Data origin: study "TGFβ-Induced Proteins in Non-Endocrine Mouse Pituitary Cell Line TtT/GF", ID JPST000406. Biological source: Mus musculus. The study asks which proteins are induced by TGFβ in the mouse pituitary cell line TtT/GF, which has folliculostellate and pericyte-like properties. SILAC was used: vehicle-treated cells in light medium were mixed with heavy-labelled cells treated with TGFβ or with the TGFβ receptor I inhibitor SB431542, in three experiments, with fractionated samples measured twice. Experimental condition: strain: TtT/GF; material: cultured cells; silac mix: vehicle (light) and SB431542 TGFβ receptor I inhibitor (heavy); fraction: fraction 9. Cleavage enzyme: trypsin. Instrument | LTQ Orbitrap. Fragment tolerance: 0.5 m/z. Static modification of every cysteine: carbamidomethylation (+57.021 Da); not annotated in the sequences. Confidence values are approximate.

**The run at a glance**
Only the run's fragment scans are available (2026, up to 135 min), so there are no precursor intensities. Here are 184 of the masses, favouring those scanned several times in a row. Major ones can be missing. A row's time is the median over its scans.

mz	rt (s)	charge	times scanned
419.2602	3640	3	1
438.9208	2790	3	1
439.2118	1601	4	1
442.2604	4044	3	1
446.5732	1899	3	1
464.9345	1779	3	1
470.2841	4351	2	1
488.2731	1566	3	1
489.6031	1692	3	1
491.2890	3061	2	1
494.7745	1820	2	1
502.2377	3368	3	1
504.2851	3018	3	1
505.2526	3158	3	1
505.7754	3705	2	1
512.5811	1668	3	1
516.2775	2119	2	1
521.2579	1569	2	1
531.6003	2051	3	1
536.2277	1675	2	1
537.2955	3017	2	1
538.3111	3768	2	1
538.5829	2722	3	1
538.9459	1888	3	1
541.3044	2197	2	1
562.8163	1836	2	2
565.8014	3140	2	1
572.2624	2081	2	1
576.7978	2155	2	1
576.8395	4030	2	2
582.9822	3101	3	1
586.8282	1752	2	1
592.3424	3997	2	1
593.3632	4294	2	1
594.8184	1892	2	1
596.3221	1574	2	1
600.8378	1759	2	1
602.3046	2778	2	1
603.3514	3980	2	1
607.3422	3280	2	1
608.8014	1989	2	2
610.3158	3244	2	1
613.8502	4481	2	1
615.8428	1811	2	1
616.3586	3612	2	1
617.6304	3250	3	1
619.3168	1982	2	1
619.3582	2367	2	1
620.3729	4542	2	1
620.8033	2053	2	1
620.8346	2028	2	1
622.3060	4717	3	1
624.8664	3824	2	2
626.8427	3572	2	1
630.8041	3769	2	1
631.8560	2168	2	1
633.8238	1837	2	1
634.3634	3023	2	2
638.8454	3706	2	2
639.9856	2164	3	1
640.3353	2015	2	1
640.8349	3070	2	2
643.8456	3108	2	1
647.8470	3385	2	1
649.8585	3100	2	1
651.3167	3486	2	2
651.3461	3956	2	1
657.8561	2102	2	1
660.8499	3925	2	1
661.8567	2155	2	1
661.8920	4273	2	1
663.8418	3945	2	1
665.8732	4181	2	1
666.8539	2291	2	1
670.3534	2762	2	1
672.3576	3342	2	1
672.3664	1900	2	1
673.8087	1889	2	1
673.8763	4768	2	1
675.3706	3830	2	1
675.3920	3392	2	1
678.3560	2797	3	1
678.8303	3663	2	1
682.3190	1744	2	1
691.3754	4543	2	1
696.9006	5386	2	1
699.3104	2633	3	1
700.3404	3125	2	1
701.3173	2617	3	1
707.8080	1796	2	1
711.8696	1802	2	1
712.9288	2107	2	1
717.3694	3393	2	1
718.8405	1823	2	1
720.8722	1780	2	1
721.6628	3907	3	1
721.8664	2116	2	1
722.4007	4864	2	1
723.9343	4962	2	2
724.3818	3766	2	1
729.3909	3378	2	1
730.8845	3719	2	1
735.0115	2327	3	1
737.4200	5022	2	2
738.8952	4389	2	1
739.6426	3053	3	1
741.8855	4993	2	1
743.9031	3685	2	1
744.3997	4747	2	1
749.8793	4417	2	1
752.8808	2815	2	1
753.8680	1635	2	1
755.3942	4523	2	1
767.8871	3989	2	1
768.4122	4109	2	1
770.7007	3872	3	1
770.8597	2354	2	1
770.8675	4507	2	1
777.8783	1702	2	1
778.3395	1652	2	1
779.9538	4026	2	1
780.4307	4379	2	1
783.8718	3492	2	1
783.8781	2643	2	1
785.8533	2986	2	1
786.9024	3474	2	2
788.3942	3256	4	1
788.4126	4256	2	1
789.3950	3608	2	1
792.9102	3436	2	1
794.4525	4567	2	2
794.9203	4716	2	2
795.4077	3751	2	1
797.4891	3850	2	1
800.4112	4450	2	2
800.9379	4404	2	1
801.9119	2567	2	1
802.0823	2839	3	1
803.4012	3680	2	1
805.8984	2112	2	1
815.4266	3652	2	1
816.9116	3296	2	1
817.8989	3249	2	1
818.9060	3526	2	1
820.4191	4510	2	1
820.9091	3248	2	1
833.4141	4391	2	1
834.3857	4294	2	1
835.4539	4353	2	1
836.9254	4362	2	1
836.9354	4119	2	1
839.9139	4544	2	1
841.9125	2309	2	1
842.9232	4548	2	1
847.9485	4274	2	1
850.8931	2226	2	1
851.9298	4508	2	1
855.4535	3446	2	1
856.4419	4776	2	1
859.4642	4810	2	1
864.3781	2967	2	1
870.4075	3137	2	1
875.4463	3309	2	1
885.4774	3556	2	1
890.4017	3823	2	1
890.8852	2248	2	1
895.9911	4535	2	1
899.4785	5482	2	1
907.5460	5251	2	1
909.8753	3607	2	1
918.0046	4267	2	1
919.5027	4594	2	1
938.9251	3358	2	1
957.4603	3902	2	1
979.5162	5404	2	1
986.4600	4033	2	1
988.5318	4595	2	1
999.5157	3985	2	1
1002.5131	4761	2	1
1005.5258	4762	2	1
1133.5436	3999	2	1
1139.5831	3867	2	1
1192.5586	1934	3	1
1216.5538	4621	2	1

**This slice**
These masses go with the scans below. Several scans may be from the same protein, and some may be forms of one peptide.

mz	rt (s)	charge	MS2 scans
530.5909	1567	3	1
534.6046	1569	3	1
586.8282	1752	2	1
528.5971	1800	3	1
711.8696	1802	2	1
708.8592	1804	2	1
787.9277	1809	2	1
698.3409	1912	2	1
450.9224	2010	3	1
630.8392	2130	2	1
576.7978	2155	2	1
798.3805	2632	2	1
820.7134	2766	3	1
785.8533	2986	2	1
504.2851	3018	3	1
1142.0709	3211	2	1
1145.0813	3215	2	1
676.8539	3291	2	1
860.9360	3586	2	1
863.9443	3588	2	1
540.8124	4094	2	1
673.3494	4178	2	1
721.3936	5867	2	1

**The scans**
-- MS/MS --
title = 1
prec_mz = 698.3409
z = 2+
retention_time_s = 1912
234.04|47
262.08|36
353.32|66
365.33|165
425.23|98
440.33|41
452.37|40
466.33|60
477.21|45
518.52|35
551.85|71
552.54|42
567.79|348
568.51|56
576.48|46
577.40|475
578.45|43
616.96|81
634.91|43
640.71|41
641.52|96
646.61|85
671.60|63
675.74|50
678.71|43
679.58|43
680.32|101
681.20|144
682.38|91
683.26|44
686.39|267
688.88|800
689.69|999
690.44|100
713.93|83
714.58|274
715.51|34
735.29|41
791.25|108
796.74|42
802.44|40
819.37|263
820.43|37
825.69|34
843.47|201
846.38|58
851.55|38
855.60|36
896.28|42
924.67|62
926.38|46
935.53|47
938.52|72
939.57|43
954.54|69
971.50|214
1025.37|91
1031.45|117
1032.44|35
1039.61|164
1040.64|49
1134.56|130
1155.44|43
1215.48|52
Peak assignments: precursor-H2O++ at 689.69, y5 at 577.40, y9++ at 567.79, y6 at 714.58, b6 at 819.37, y8 at 971.50, y7 at 843.47, y3 at 365.33, y9 at 1134.56, b8 at 1031.45, b3 at 425.23, y10++ at 641.52, y8-NH3 at 954.54, b10 at 1215.48, y5 isotope at 578.45, b6-NH3 at 802.44, b6 isotope at 820.43, b2 at 262.08, b8 isotope at 1032.44, y6 isotope at 715.51
Ranking: {"NFYQEHPDLAR[+6.0201]": 0.99}
Source protein: Probable ATP-dependent RNA helicase DDX5 (Ddx5, Q61656)

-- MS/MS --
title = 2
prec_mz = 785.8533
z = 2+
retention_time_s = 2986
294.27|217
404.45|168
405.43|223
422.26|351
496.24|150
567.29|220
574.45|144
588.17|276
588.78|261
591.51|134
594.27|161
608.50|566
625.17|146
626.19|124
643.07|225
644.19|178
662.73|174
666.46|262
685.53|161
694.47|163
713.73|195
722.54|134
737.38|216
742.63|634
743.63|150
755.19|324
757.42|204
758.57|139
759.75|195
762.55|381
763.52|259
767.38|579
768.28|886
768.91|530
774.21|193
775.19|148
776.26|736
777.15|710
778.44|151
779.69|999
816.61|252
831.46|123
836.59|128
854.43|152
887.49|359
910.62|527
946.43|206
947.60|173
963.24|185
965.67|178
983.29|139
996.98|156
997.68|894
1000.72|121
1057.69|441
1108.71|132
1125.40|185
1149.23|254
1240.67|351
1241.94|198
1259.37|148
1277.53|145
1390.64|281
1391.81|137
Peak assignments: y6 at 779.69, y8 at 997.68, y12++ at 742.63, y4 at 608.50, y7 at 910.62, y3 at 422.26, y10 at 1240.67, b12 at 1390.64, y3-NH3 at 405.43, y2 at 294.27, b9-NH3 at 946.43, y3-H2O at 404.45, y11++ at 685.53, b11 at 1277.53, b5 at 574.45, b12 isotope at 1391.81, y5 at 722.54, y4-NH3 at 591.51, y9-NH3 at 1108.71, b8-H2O at 831.46
Ranking: {"SNEDQSMGNWQIR[+6.0201]": 0.99}
Source protein: Prelamin-A/C (Lmna, P48678)

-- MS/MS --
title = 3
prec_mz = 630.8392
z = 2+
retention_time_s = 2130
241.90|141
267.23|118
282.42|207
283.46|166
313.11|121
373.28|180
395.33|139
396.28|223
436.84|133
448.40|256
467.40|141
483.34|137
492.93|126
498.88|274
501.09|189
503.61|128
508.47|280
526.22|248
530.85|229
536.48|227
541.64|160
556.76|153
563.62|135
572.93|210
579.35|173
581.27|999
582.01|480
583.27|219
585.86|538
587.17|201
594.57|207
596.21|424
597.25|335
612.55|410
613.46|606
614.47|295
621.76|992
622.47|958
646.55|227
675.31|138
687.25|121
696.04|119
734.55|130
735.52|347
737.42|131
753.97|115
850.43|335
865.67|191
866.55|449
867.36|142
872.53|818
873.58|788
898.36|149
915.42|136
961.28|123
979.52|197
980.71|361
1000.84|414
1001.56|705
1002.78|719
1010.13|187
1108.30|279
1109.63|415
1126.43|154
Peak assignments: y9++ at 581.27, precursor-H2O++ at 621.76, y7 at 872.53, y8 at 1001.56, b7 at 866.55, y6 at 735.52, y4 at 508.47, b4 at 526.22, b8 at 979.52, b7 isotope at 867.36, y3 at 395.33, y7++ at 436.84
Ranking: {"VCEHLNLLEK[+6.0201]": 0.99}
Source protein: Band 4.1-like protein 2 (Epb41l2, O70318) (or a close relative)

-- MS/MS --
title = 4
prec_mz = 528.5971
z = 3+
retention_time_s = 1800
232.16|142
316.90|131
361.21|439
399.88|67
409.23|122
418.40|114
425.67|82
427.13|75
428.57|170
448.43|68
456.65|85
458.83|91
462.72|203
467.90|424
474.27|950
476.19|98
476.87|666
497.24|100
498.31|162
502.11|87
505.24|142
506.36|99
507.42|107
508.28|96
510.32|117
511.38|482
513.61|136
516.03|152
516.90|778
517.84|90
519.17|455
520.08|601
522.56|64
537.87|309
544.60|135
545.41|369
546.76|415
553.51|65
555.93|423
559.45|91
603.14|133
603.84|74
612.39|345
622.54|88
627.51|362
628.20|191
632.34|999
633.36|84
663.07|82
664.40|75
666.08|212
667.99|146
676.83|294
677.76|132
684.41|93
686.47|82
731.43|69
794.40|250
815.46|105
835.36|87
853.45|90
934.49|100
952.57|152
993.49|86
Peak assignments: y6 at 632.34, y4 at 474.27, b10++ at 476.87, b11++ at 520.08, b11-H2O++ at 511.38, y3 at 361.21, b10-H2O++ at 467.90, b12++ at 555.93, b12-H2O++ at 546.76, y5 at 545.41, b13++ at 612.39, b14++ at 676.83, b10 at 952.57, b14-H2O++ at 667.99, y2 at 232.16, y6++ at 316.90, b9-H2O++ at 418.40, b10-H2O at 934.49, y14++ at 684.41, b9 at 853.45, b9-H2O at 835.36, y6 isotope at 633.36, y7 at 731.43, precursor-H2O+++ at 522.56
Ranking: {"ESAHGVQSGVSAIEGR": 0.99}
Source protein: EMILIN-2 (Emilin2, Q8K482)

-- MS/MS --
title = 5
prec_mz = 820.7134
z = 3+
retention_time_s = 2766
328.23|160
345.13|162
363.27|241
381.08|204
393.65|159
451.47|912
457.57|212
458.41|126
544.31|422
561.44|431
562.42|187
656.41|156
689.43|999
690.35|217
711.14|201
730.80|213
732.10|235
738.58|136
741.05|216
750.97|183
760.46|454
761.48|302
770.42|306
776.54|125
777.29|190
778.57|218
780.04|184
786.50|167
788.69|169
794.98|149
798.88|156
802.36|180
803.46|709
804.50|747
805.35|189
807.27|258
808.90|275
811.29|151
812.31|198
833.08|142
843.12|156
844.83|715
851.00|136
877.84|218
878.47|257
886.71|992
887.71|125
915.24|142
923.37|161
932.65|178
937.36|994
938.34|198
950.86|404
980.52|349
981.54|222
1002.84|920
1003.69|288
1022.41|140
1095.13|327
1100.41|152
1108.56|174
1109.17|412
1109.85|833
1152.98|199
Peak assignments: y7 at 689.43, y19++ at 937.36, b18++ at 886.71, y20++ at 1002.84, y11 at 1109.85, y17++ at 844.83, y8 at 760.46, y5 at 561.44, y16+++ or y5-NH3 at 544.31, b23++ at 1109.17, b20++ at 950.86, y10 at 980.52, y22++ at 1095.13, b15-H2O++ at 732.10, y10 isotope at 981.54, y7 isotope at 690.35, b15++ at 741.05, y14++ at 711.14, y23++ at 1152.98, b9-H2O at 812.31, y5 isotope at 562.42, y9 at 923.37, b19++ at 915.24, b17++ at 851.00
Ranking: {"GVDGQMGQGPIHSSEGYAGAPGYPK": 0.99}
Source protein: EMILIN-2 (Emilin2, Q8K482)

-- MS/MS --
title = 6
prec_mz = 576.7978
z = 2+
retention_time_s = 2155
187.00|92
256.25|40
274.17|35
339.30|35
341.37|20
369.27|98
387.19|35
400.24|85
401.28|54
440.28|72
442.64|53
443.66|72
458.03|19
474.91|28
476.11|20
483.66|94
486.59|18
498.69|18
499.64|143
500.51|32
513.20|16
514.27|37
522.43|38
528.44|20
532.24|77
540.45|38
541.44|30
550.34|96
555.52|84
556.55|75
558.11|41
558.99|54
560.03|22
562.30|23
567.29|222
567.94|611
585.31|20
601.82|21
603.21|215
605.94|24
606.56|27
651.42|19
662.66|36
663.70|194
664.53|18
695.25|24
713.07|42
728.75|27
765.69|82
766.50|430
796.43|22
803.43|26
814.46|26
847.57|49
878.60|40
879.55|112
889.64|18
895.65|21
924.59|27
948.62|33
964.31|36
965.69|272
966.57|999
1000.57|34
Peak assignments: y8 at 966.57, precursor-H2O++ at 567.94, y6 at 766.50, y5 at 603.21, y7 at 879.55, b4-H2O at 369.27, b5 at 550.34, y8++ at 483.66, b2 at 187.00, b5-H2O at 532.24, y4 at 440.28, b3-H2O at 256.25, y3 at 339.30, b3 at 274.17, b4 at 387.19, b9 at 1000.57, y8-H2O at 948.62, b7 at 814.46, b6-H2O at 695.25, b7-H2O at 796.43, y5-H2O at 585.31
Ranking: {"SVSLYYTGEK[+6.0201]": 0.99}
Source protein: Nucleolin (Ncl, P09405)

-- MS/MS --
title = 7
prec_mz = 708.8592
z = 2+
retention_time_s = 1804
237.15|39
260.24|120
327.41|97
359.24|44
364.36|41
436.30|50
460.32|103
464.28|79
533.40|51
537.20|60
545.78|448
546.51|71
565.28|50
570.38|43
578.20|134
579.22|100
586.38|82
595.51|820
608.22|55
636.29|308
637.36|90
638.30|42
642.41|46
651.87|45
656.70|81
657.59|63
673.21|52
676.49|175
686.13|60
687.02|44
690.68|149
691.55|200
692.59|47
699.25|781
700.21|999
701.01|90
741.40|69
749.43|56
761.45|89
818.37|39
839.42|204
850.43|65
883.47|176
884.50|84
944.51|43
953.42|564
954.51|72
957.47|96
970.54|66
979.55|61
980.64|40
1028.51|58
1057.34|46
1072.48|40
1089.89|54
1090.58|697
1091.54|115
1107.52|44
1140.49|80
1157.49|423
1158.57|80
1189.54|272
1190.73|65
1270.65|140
Peak assignments: precursor-H2O++ at 700.21, y10++ at 595.51, y9 at 1090.58, y8 at 953.42, y9++ at 545.78, b10 at 1157.49, b11++ at 636.29, y10 at 1189.54, y7 at 839.42, y6 at 676.49, b11 at 1270.65, b5 at 578.20, y2 at 260.24, y9 isotope at 1091.54, y4 at 460.32, b3 at 327.41, b8 at 957.47, y10-H2O++ at 586.38, b10-NH3 at 1140.49, b10 isotope at 1158.57, b4 at 464.28, y8 isotope at 954.51, b6 at 741.40, y10 isotope at 1190.73, b9 at 1028.51, a4 at 436.30, y11++ at 651.87, y9-H2O at 1072.48
Ranking: {"NIVHNYSEAEIK": 0.99}
Source protein: Epsin-1 (Epn1, Q80VP1) (or a close relative)

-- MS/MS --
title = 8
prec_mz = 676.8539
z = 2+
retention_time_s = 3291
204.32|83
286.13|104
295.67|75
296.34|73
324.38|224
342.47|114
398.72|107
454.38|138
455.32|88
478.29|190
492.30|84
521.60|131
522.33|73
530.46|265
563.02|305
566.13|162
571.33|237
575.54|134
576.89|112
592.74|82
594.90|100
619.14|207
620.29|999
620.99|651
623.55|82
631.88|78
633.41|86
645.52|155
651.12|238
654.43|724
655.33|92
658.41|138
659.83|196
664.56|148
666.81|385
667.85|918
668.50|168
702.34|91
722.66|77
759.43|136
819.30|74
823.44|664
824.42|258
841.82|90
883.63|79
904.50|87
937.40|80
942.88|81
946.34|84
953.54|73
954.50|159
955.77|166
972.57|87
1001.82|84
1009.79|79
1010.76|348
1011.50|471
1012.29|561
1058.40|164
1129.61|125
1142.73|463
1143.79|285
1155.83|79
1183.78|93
Peak assignments: y12++ at 620.29, precursor-H2O++ at 667.85, y8 at 823.44, y10 at 1011.50, y11 at 1142.73, y11 isotope at 1143.79, b5 at 530.46, y8 isotope at 824.42, y6 at 651.12, b10 at 1058.40, y9 at 954.50, b11 at 1129.61, b7 at 702.34, y6-H2O at 633.41, y9-NH3 at 937.40, y5 at 522.33
Ranking: {"LPMGMTAENLAAK[+6.0201]": 0.99}
Source protein: 3-ketoacyl-CoA thiolase, mitochondrial (Acaa2, Q8BWT1)

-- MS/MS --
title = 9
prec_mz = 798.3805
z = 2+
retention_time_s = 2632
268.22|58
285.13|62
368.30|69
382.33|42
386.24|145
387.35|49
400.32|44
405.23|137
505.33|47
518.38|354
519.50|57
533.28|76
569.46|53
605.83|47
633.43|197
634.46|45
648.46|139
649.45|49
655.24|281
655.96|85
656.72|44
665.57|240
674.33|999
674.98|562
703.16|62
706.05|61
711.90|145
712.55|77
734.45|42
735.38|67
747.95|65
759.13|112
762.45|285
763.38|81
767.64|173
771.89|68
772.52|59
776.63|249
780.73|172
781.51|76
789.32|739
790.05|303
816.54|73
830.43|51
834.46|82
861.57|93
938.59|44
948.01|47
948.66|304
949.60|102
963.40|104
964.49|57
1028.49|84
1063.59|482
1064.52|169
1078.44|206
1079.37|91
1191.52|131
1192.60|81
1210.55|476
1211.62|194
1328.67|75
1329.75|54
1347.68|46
Peak assignments: y11++ at 674.33, precursor-H2O++ at 789.32, y9 at 1063.59, y10 at 1210.55, y4 at 518.38, y8 at 948.66, y6 at 762.45, b9 at 1078.44, y5 at 633.43, y10 isotope at 1211.62, y9 isotope at 1064.52, b3 at 386.24, b5 at 648.46, y3 at 405.23, b10 at 1191.52, b8 at 963.40, y8 isotope at 949.60, y7 at 861.57, b9 isotope at 1079.37, b7 at 834.46, y6 isotope at 763.38, b10 isotope at 1192.60, b4 at 533.28, b11 at 1328.67, b7-H2O at 816.54, b3-H2O at 368.30, b6 at 735.38, y12++ at 747.95, y2 at 268.22, y4 isotope at 519.50, b8 isotope at 964.49, b5 isotope at 649.45, y10++ at 605.83, a4 at 505.33, y11 at 1347.68, y5 isotope at 634.46
Ranking: {"TFHFDSVEDIHSR[+6.0201]": 0.99}
Source protein: Leukocyte elastase inhibitor A (Serpinb1a, Q9D154)

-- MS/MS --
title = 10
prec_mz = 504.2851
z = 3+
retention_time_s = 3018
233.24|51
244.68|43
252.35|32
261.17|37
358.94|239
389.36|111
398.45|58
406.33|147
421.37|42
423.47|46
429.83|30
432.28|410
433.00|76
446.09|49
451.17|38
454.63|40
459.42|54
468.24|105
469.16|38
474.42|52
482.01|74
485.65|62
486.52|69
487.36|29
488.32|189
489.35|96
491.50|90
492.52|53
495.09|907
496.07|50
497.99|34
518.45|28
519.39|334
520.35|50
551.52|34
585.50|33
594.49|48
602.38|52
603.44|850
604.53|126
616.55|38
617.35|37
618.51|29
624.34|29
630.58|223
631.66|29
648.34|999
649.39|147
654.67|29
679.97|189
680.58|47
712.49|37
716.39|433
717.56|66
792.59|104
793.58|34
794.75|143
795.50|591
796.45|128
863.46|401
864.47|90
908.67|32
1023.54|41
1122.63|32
Peak assignments: b5 at 648.34, y5 at 603.44, b6 at 795.50, y6 at 716.39, y7++ at 432.28, y7 at 863.46, b4 at 519.39, y6++ at 358.94, b10++ at 630.58, y4 at 488.32, b11++ at 679.97, b3 at 406.33, b5 isotope at 649.39, b6 isotope at 796.45, y5 isotope at 604.53, y3 at 389.36, y7 isotope at 864.47, y6 isotope at 717.56, b6++ at 398.45, b4 isotope at 520.35, b8 at 1023.54, y5-H2O at 585.50, y2 at 252.35, b7 at 908.67, b9 at 1122.63
Ranking: {"R[+6.0201]ENLEFIDVHVK[+6.0201]": 0.99}
Source protein: Leukocyte elastase inhibitor A (Serpinb1a, Q9D154)

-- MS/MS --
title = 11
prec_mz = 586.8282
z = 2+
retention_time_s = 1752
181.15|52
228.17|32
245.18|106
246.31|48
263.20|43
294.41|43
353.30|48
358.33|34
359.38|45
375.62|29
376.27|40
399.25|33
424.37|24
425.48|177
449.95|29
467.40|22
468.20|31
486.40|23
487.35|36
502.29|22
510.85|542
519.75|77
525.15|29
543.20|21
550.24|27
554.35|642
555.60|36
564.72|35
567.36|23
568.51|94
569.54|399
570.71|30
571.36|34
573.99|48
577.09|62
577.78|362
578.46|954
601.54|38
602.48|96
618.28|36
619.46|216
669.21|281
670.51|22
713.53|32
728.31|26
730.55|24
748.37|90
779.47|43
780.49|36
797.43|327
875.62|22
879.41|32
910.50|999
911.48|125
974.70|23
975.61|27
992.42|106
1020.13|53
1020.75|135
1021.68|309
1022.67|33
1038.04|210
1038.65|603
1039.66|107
Peak assignments: y7 at 910.50, y4 at 554.35, y8 at 1038.65, precursor-H2O++ at 577.78, y6 at 797.43, y5 at 669.21, b5 at 619.46, y3 at 425.48, y7 isotope at 911.48, y8 isotope at 1039.66, b2-H2O at 245.18, b8 at 992.42, b5-NH3 at 602.48, b6 at 748.37, y1 at 181.15, b3-NH3 at 359.38, y6-H2O at 779.47, b2 at 263.20, y2 at 294.41, b3 at 376.27, b4-NH3 at 487.35, b3-H2O at 358.33, y6++ at 399.25, b7 at 879.41, b8-NH3 at 975.61, b6-H2O at 730.55, b4-H2O at 486.40
Ranking: {"K[+6.0201]QLQDEMLR[+6.0201]": 0.99}
Source protein: Prelamin-A/C (Lmna, P48678)

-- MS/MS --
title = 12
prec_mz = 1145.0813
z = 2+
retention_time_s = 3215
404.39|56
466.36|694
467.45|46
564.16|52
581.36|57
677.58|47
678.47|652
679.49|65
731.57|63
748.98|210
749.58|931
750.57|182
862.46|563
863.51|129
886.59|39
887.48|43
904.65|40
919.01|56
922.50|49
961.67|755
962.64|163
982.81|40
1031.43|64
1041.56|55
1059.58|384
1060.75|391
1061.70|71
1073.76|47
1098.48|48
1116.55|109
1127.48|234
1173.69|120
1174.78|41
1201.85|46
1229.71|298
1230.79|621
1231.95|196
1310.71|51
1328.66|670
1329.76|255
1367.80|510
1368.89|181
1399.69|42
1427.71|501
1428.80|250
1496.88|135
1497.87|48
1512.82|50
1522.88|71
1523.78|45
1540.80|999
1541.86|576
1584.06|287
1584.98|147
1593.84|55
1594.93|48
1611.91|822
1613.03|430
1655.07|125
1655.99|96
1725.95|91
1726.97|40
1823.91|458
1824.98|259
Peak assignments: b15 at 1540.80, y7 at 749.58, b16 at 1611.91, y9 at 961.67, y4 at 466.36, b13 at 1328.66, y6 at 678.47, y12 at 1230.79, b15 isotope at 1541.86, y8 at 862.46, y13 at 1367.80, b14 at 1427.71, b18 at 1823.91, b16 isotope at 1613.03, y10 at 1060.75, b10 at 1059.58, b12 at 1229.71, y15 at 1584.06, b18 isotope at 1824.98, b13 isotope at 1329.76, b14 isotope at 1428.80, y14++ at 748.98, y12 isotope at 1231.95, y7 isotope at 750.57, y13 isotope at 1368.89, y9 isotope at 962.64, y15 isotope at 1584.98, y14 at 1496.88, y8 isotope at 863.51, y16 at 1655.07, y11 at 1173.69, b11 at 1116.55, y16 isotope at 1655.99, y17 at 1725.95, b15-H2O at 1522.88, y10 isotope at 1061.70, y6 isotope at 679.49, a10 at 1031.43, y7-H2O at 731.57, y5 at 581.36, b16-H2O at 1593.84, b10-H2O at 1041.56, b13-H2O at 1310.71, a15 at 1512.82, b9 at 922.50, b11-H2O at 1098.48, y14 isotope at 1497.87, y4 isotope at 467.45, a14 at 1399.69, y11 isotope at 1174.78, y19-H2O++ at 982.81, y17 isotope at 1726.97, b9-H2O at 904.65
Ranking: {"SGYQQAASEHGLVVIAPDTSPR[+6.0201]": 0.99}
Source protein: S-formylglutathione hydrolase (Esd, Q9R0P3)

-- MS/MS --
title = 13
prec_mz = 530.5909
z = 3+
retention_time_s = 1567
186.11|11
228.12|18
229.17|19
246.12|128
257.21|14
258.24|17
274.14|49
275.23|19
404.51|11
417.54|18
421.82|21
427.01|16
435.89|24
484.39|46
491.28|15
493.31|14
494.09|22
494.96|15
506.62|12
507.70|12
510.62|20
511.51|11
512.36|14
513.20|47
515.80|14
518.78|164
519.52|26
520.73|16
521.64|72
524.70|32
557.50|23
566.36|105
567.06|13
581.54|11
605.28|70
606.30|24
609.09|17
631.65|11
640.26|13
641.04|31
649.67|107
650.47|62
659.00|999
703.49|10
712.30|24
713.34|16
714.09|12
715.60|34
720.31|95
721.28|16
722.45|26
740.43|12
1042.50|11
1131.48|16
Peak assignments: y13++ at 659.00, a2 or y4++ at 246.12, y11++ at 566.36, y6 at 720.31, y5 at 605.28, b2 at 274.14, b10-H2O++ at 484.39, y14++ at 715.60, precursor-H2O+++ at 524.70, b14++ at 722.45, b9++ at 435.89, y5 isotope at 606.30, y11-H2O++ at 557.50, y6 isotope at 721.28
Ranking: {"CIGKPGGSLDNSEQK": 0.99}
Source protein: Mitochondrial import inner membrane translocase subunit Tim13 (Timm13, P62075)

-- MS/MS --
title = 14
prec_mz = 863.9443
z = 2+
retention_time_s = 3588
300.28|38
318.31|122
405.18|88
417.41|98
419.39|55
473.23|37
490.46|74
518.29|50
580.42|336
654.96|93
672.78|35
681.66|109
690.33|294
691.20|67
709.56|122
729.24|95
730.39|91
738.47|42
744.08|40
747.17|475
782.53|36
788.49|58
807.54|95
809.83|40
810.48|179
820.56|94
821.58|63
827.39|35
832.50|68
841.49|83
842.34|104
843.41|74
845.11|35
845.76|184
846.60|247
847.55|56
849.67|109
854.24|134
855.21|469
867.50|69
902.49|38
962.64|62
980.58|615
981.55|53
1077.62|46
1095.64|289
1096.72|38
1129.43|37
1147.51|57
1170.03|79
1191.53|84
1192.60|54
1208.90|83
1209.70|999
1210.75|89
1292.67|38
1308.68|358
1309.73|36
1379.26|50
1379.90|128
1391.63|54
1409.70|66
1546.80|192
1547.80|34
Peak assignments: y10 at 1209.70, y8 at 980.58, y13++ at 747.17, precursor-H2O++ at 855.21, y11 at 1308.68, y4 at 580.42, y12++ at 690.33, y9 at 1095.64, b14 at 1546.80, y6 at 810.48, y12 at 1379.90, y5 at 709.56, y2 at 318.31, y12-H2O++ at 681.66, y3 at 417.41, y11++ at 654.96, y10 isotope at 1210.75, a5 at 490.46, y7 at 867.50, a8 at 832.50, b13 at 1409.70, y8-H2O at 962.64, b11 at 1147.51, b4 at 419.39, y8 isotope at 981.55, b5 at 518.29, y9-H2O at 1077.62, y2-H2O at 300.28, y9 isotope at 1096.72, b12-H2O at 1292.67, y14++ at 782.53, y11 isotope at 1309.73, b14 isotope at 1547.80
Ranking: {"YAIAVNDLGTEYVHR[+6.0201]": 0.99}
Source protein: Glutaminase kidney isoform, mitochondrial (Gls, D3Z7P3)

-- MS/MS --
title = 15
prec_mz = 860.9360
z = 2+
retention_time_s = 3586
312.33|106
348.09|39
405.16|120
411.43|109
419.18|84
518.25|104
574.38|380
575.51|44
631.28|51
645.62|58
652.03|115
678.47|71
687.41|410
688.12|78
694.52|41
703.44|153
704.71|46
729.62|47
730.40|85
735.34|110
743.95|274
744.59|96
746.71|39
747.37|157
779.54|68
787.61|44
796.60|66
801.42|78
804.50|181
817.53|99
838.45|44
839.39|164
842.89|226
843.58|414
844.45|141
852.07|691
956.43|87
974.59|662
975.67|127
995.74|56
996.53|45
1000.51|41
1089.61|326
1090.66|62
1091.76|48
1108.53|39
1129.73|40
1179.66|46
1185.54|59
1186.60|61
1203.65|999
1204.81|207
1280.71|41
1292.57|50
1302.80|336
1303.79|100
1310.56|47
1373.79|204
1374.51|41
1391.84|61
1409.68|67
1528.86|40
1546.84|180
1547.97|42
Against scan 14, the neutral mass is about 6.02 Da lighter. The peaks in common include that scan's b4, b5, b13 and b14. Moved by the same mass: that scan's y2 to 312.33, y3 to 411.43, y4 to 574.38, y5 to 703.44, y6 to 804.50.
Peak assignments: y10 at 1203.65, precursor-H2O++ at 852.07, y8 at 974.59, b8-NH3 or y7-H2O at 843.58, y12++ at 687.41, y4 at 574.38, y11 at 1302.80, y9 at 1089.61, y13++ at 743.95, y10 isotope at 1204.81, y12 at 1373.79, y6 at 804.50, b14 at 1546.84, b7 at 747.37, y5 at 703.44, y8 isotope at 975.67, y11++ at 652.03, y3 at 411.43, y2 at 312.33, b5 at 518.25, y11 isotope at 1303.79, b7-NH3 at 730.40, b4 at 419.18, y12-H2O++ at 678.47, y14++ at 779.54, b13 at 1409.68, y9 isotope at 1090.66, b13-H2O at 1391.84, y10-NH3 at 1186.60, b12-H2O at 1292.57, b12 at 1310.56, y4 isotope at 575.51, b14 isotope at 1547.97, b10-H2O at 1000.51, b11-H2O at 1129.73, b14-H2O at 1528.86
Ranking: {"YAIAVNDLGTEYVHR": 0.99}
Source protein: Glutaminase kidney isoform, mitochondrial (Gls, D3Z7P3)

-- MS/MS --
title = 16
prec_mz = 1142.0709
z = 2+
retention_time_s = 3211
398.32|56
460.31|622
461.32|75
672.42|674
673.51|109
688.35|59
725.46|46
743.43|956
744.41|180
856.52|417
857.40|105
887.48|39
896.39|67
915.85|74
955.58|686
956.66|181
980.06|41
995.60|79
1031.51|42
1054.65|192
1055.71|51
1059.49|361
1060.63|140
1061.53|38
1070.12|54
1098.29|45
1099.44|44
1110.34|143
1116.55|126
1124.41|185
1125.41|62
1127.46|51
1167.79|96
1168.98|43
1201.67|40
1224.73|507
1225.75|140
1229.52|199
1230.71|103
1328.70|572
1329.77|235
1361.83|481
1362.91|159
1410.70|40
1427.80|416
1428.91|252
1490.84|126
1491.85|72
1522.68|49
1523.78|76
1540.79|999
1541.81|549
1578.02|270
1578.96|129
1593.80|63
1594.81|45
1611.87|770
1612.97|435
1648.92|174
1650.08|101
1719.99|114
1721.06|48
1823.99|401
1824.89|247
Relative to scan 12, the neutral mass is about 6.02 Da lighter. The peaks in common include that scan's b10, b11, b12, b13, b14, b15, b16 and b18. Shifted by that mass: scan 12's y4 to 460.31, y6 to 672.42, y7 to 743.43, y8 to 856.52, y9 to 955.58.
Peak assignments: b15 at 1540.79, y7 at 743.43, b16 at 1611.87, y9 at 955.58, y6 at 672.42, y4 at 460.31, b13 at 1328.70, b15 isotope at 1541.81, y12 at 1224.73, y13 at 1361.83, b16 isotope at 1612.97, y8 at 856.52, b14 at 1427.80, b18 at 1823.99, b10 at 1059.49, y15 at 1578.02, b14 isotope at 1428.91, b18 isotope at 1824.89, b13 isotope at 1329.77, b12 at 1229.52, y10 at 1054.65, y9 isotope at 956.66, y7 isotope at 744.41, y16 at 1648.92, y13 isotope at 1362.91, b10 isotope at 1060.63, y12 isotope at 1225.75, y15 isotope at 1578.96, y14 at 1490.84, b11 at 1116.55, y17 at 1719.99, y6 isotope at 673.51, y8 isotope at 857.40, b12 isotope at 1230.71, y16 isotope at 1650.08, y11 at 1167.79, b15-NH3 at 1523.78, y4 isotope at 461.32, y14 isotope at 1491.85, b16-H2O at 1593.80, b7-H2O at 688.35, y20++ at 1070.12, y10 isotope at 1055.71, b15-H2O at 1522.68, y17 isotope at 1721.06, y7-H2O at 725.46, y11 isotope at 1168.98, a10 at 1031.51, a12 at 1201.67, b14-NH3 at 1410.70
Ranking: {"SGYQQAASEHGLVVIAPDTSPR": 0.99}
Source protein: S-formylglutathione hydrolase (Esd, Q9R0P3)

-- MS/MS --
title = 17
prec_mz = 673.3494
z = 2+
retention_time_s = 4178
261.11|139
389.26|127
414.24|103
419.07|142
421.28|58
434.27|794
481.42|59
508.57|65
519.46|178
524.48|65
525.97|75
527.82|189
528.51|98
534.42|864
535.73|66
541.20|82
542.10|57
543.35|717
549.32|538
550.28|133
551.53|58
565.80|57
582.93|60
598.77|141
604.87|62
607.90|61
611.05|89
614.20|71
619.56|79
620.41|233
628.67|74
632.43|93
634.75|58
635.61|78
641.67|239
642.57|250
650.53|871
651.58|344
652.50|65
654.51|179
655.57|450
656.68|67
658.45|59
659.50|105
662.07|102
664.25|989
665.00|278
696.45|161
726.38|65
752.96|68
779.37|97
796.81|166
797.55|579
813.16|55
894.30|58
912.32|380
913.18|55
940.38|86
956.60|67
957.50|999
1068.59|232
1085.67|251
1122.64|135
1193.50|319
Peak assignments: y8 at 957.50, precursor-H2O++ at 664.25, y6 at 650.53, y4 at 434.27, y9++ at 543.35, y7 at 797.55, y5 or b4 at 549.32, b7 at 912.32, y6 isotope at 651.58, b10 at 1193.50, y9 at 1085.67, y9-NH3 at 1068.59, b5 at 696.45, b2 at 261.11, b9 at 1122.64, b3 at 389.26, b6-H2O at 779.37, y6-H2O at 632.43, b7-H2O at 894.30, b7 isotope at 913.18
Ranking: {"FLQCFTDPLAK[+6.0201]": 0.99}
Source protein: DNA replication licensing factor MCM4 (Mcm4, P49717)

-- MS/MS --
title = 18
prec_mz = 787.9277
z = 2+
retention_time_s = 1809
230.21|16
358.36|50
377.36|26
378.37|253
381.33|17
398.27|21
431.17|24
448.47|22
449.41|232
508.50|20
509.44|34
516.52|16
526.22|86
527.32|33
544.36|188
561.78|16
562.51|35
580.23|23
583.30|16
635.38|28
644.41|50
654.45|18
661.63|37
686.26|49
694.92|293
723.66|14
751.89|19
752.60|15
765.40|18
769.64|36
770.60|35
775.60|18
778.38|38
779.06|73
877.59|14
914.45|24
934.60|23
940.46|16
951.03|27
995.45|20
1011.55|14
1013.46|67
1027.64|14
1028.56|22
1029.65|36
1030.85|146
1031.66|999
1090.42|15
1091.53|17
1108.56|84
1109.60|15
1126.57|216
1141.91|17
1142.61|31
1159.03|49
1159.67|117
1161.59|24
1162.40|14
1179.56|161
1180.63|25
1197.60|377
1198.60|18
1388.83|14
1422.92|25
Peak assignments: y10 at 1031.66, b12 at 1197.60, y13++ at 694.92, y3 at 378.37, y4 at 449.41, b11 at 1126.57, b5 at 544.36, b12-H2O at 1179.56, y11 at 1159.67, b5-H2O at 526.22, b11-H2O at 1108.56, precursor-H2O++ at 779.06, y6 at 661.63, y5 at 562.51, y11-NH3 at 1142.61, y12-H2O++ at 635.38, b14 at 1422.92, b9 at 914.45, y9 at 934.60, b4-H2O at 398.27, b12 isotope at 1198.60
Ranking: {"SVTQQPGSEVIAPQK[+6.0201]": 0.99}
Source protein: Valine--tRNA ligase (Vars1, Q9Z1Q9)

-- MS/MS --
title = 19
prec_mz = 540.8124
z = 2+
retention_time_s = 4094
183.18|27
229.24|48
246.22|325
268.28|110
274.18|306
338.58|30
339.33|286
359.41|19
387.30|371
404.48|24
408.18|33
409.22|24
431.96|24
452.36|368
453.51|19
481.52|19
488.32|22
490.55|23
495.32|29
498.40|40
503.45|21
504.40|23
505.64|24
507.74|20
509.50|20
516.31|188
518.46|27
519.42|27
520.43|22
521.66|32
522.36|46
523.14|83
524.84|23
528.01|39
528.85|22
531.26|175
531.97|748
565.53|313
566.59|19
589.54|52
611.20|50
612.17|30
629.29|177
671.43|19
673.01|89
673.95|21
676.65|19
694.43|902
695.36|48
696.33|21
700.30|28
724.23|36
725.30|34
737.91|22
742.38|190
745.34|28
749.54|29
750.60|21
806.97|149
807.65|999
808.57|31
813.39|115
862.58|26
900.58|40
Peak assignments: y7 at 807.65, y6 at 694.43, precursor-H2O++ at 531.97, b3 at 387.30, y4 at 452.36, a2 at 246.22, y5 at 565.53, b2 at 274.18, y3 at 339.33, b6 at 742.38, b4 at 516.31, b5 at 629.29, b7 at 813.39, y2 at 268.28, y6 isotope at 695.36, b8 at 900.58, b4-H2O at 498.40, y7 isotope at 808.57, a4 at 488.32, y5 isotope at 566.59, y4 isotope at 453.51
Ranking: {"CLIEILASR[+6.0201]": 0.99}
Source protein: Annexin A6 (Anxa6, P14824) (or a close relative)

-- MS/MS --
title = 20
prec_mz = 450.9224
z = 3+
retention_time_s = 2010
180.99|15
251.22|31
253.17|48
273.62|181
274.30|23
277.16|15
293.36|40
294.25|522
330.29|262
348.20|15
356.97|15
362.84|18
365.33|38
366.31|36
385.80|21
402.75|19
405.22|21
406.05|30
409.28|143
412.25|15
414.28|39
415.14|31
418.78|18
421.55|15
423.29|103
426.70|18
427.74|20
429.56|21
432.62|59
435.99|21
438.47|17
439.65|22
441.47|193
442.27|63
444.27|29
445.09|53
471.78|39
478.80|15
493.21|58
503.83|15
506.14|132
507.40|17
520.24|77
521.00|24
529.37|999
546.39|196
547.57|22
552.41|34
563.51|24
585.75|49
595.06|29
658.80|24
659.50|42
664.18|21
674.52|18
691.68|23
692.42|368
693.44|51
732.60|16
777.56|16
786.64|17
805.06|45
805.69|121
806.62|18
Peak assignments: b9++ at 529.37, y2 at 294.25, b6 at 692.42, y5++ at 330.29, y4 at 546.39, y3 at 409.28, b4 at 506.14, b7 at 805.69, y7++ at 423.29, b6 isotope at 693.44, y5 at 659.50, b8++ at 471.78, y10++ at 595.06, b5 at 563.51, y4 isotope at 547.57, b7 isotope at 806.62
Ranking: {"R[+6.0201]TLEGELHDLR[+6.0201]": 0.99}
Source protein: Prelamin-A/C (Lmna, P48678)

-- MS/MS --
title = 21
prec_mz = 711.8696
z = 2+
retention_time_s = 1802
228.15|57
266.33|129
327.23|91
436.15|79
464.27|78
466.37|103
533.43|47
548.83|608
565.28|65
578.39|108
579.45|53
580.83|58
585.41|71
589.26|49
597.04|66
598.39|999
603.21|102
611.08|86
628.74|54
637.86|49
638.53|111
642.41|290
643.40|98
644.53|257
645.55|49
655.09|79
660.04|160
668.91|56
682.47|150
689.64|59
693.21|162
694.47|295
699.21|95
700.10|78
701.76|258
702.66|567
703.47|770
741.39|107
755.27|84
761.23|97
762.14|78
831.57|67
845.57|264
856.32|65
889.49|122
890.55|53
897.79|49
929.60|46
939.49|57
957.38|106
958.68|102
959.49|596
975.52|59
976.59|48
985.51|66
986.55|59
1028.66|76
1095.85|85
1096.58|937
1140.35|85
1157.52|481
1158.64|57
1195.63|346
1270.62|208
Against scan 7, this peptide measures about 6.02 Da heavier. Shared peaks include scan 7's b3, b4, b6, b8, b9, b10 and b11. Moved by the same mass: that scan's y2 to 266.33, y4 to 466.37, y6 to 682.47, y7 to 845.57, y8 to 959.49.
Peak assignments: y10++ at 598.39, y9 at 1096.58, y9++ at 548.83, y8 at 959.49, precursor-H2O++ at 702.66, b10 at 1157.52, y10 at 1195.63, y7 at 845.57, b11 at 1270.62, y6 at 682.47, y2 at 266.33, b5 or y5-NH3 at 578.39, b6 at 741.39, b8 at 957.38, y4 at 466.37, b3 at 327.23, y11++ at 655.09, b4 at 464.27, b9 at 1028.66, b10 isotope at 1158.64, b2 at 228.15, b8-H2O at 939.49
Ranking: {"NIVHNYSEAEIK[+6.0201]": 0.99}
Source protein: Epsin-1 (Epn1, Q80VP1) (or a close relative)

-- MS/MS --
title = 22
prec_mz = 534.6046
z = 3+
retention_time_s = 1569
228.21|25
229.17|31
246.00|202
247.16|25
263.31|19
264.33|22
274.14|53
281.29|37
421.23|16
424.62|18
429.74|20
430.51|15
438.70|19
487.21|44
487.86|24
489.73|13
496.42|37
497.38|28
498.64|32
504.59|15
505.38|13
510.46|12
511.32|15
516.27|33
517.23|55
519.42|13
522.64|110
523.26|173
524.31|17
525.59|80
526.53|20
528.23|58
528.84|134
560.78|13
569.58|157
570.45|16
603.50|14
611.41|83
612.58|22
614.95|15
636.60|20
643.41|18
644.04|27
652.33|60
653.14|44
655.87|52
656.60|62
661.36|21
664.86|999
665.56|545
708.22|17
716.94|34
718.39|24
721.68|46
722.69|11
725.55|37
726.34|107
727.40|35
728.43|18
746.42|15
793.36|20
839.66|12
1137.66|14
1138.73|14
Relative to scan 13, this peptide measures about 12.04 Da heavier. Shared peaks include that scan's b2. Moved by the same mass, divided by the ion's charge: that scan's y13++ to 664.86, y14++ to 721.68.
Peak assignments: y13++ at 664.86, a2 at 246.00, y11++ at 569.58, precursor-H2O+++ at 528.84, y6 at 726.34, y5 at 611.41, b2 at 274.14, y14++ at 721.68, b10++ at 496.42, y2 at 281.29, b14++ at 725.55, y6 isotope at 727.40, y5 isotope at 612.58, b13++ at 661.36
Ranking: {"CIGK[+6.0201]PGGSLDNSEQK[+6.0201]": 0.99}
Source protein: Mitochondrial import inner membrane translocase subunit Tim13 (Timm13, P62075)

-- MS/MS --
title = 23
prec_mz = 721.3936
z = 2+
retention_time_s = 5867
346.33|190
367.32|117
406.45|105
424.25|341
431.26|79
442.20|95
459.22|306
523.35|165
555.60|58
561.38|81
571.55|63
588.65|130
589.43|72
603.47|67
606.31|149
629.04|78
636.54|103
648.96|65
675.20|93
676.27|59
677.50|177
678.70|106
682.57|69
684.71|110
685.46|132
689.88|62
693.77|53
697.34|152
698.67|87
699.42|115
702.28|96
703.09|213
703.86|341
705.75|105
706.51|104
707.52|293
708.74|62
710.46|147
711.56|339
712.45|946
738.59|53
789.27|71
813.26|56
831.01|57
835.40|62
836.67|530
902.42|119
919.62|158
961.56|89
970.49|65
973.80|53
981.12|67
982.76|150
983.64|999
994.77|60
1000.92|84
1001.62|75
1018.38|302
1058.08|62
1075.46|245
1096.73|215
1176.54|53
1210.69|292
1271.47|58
Peak assignments: y9 at 983.64, precursor-H2O++ at 712.45, y8 at 836.67, y4 at 424.25, b4 at 459.22, b9 at 1018.38, y7 at 707.52, y11 at 1210.69, b10 at 1075.46, y10 at 1096.73, b3 at 346.33, y5 at 523.35, b8 at 919.62, b5 at 606.31, b8-NH3 at 902.42, y3 at 367.32, y6 at 636.54, b4-NH3 at 442.20, a4 at 431.26, b9-NH3 at 1001.62, b7-NH3 at 789.27, b11 at 1176.54
Ranking: {"CANLFEALVGTLK[+6.0201]": 0.99}
Source protein: Costars family protein ABRACL (Abracl, Q4KML4)

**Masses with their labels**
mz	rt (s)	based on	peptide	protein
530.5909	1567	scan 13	CIGKPGGSLDNSEQK	Timm13
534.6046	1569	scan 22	CIGK[+6.0201]PGGSLDNSEQK[+6.0201]	Timm13
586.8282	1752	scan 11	K[+6.0201]QLQDEMLR[+6.0201]	Lmna
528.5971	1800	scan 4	ESAHGVQSGVSAIEGR	Emilin2
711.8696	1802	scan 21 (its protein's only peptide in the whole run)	NIVHNYSEAEIK[+6.0201]	Epn1 (or a close relative) (rests on one peptide)
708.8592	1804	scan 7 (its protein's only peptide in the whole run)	NIVHNYSEAEIK	Epn1 (or a close relative) (rests on one peptide)
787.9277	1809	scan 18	SVTQQPGSEVIAPQK[+6.0201]	Vars1
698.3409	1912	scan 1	NFYQEHPDLAR[+6.0201]	Ddx5
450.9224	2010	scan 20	R[+6.0201]TLEGELHDLR[+6.0201]	Lmna
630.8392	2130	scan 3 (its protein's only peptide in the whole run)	VCEHLNLLEK[+6.0201]	Epb41l2 (or a close relative) (rests on one peptide)
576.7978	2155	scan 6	SVSLYYTGEK[+6.0201]	Ncl
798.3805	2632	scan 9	TFHFDSVEDIHSR[+6.0201]	Serpinb1a
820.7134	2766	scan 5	GVDGQMGQGPIHSSEGYAGAPGYPK	Emilin2
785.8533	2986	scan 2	SNEDQSMGNWQIR[+6.0201]	Lmna
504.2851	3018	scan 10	R[+6.0201]ENLEFIDVHVK[+6.0201]	Serpinb1a
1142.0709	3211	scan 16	SGYQQAASEHGLVVIAPDTSPR	Esd
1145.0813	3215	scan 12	SGYQQAASEHGLVVIAPDTSPR[+6.0201]	Esd
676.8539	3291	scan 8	LPMGMTAENLAAK[+6.0201]	Acaa2
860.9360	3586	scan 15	YAIAVNDLGTEYVHR	Gls
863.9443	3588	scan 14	YAIAVNDLGTEYVHR[+6.0201]	Gls
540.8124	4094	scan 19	CLIEILASR[+6.0201]	Anxa6 (or a close relative)
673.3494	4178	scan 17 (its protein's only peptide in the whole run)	FLQCFTDPLAK[+6.0201]	Mcm4 (rests on one peptide)
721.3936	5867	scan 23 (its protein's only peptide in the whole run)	CANLFEALVGTLK[+6.0201]	Abracl (rests on one peptide)

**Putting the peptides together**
- Scans 2, 11 and 20: 3 peptides of Prelamin-A/C (Lmna, P48678). These scans cover residues 156-166, 181-189 and 458-470 of its 665 residues.
- Scans 4 and 5: 2 peptides of EMILIN-2 (Emilin2, Q8K482). These scans cover residues 689-704 and 888-912 of its 1074 residues.
- Scans 9 and 10: 2 peptides of Leukocyte elastase inhibitor A (Serpinb1a, Q9D154). These scans cover residues 57-69 and 261-272 of its 379 residues.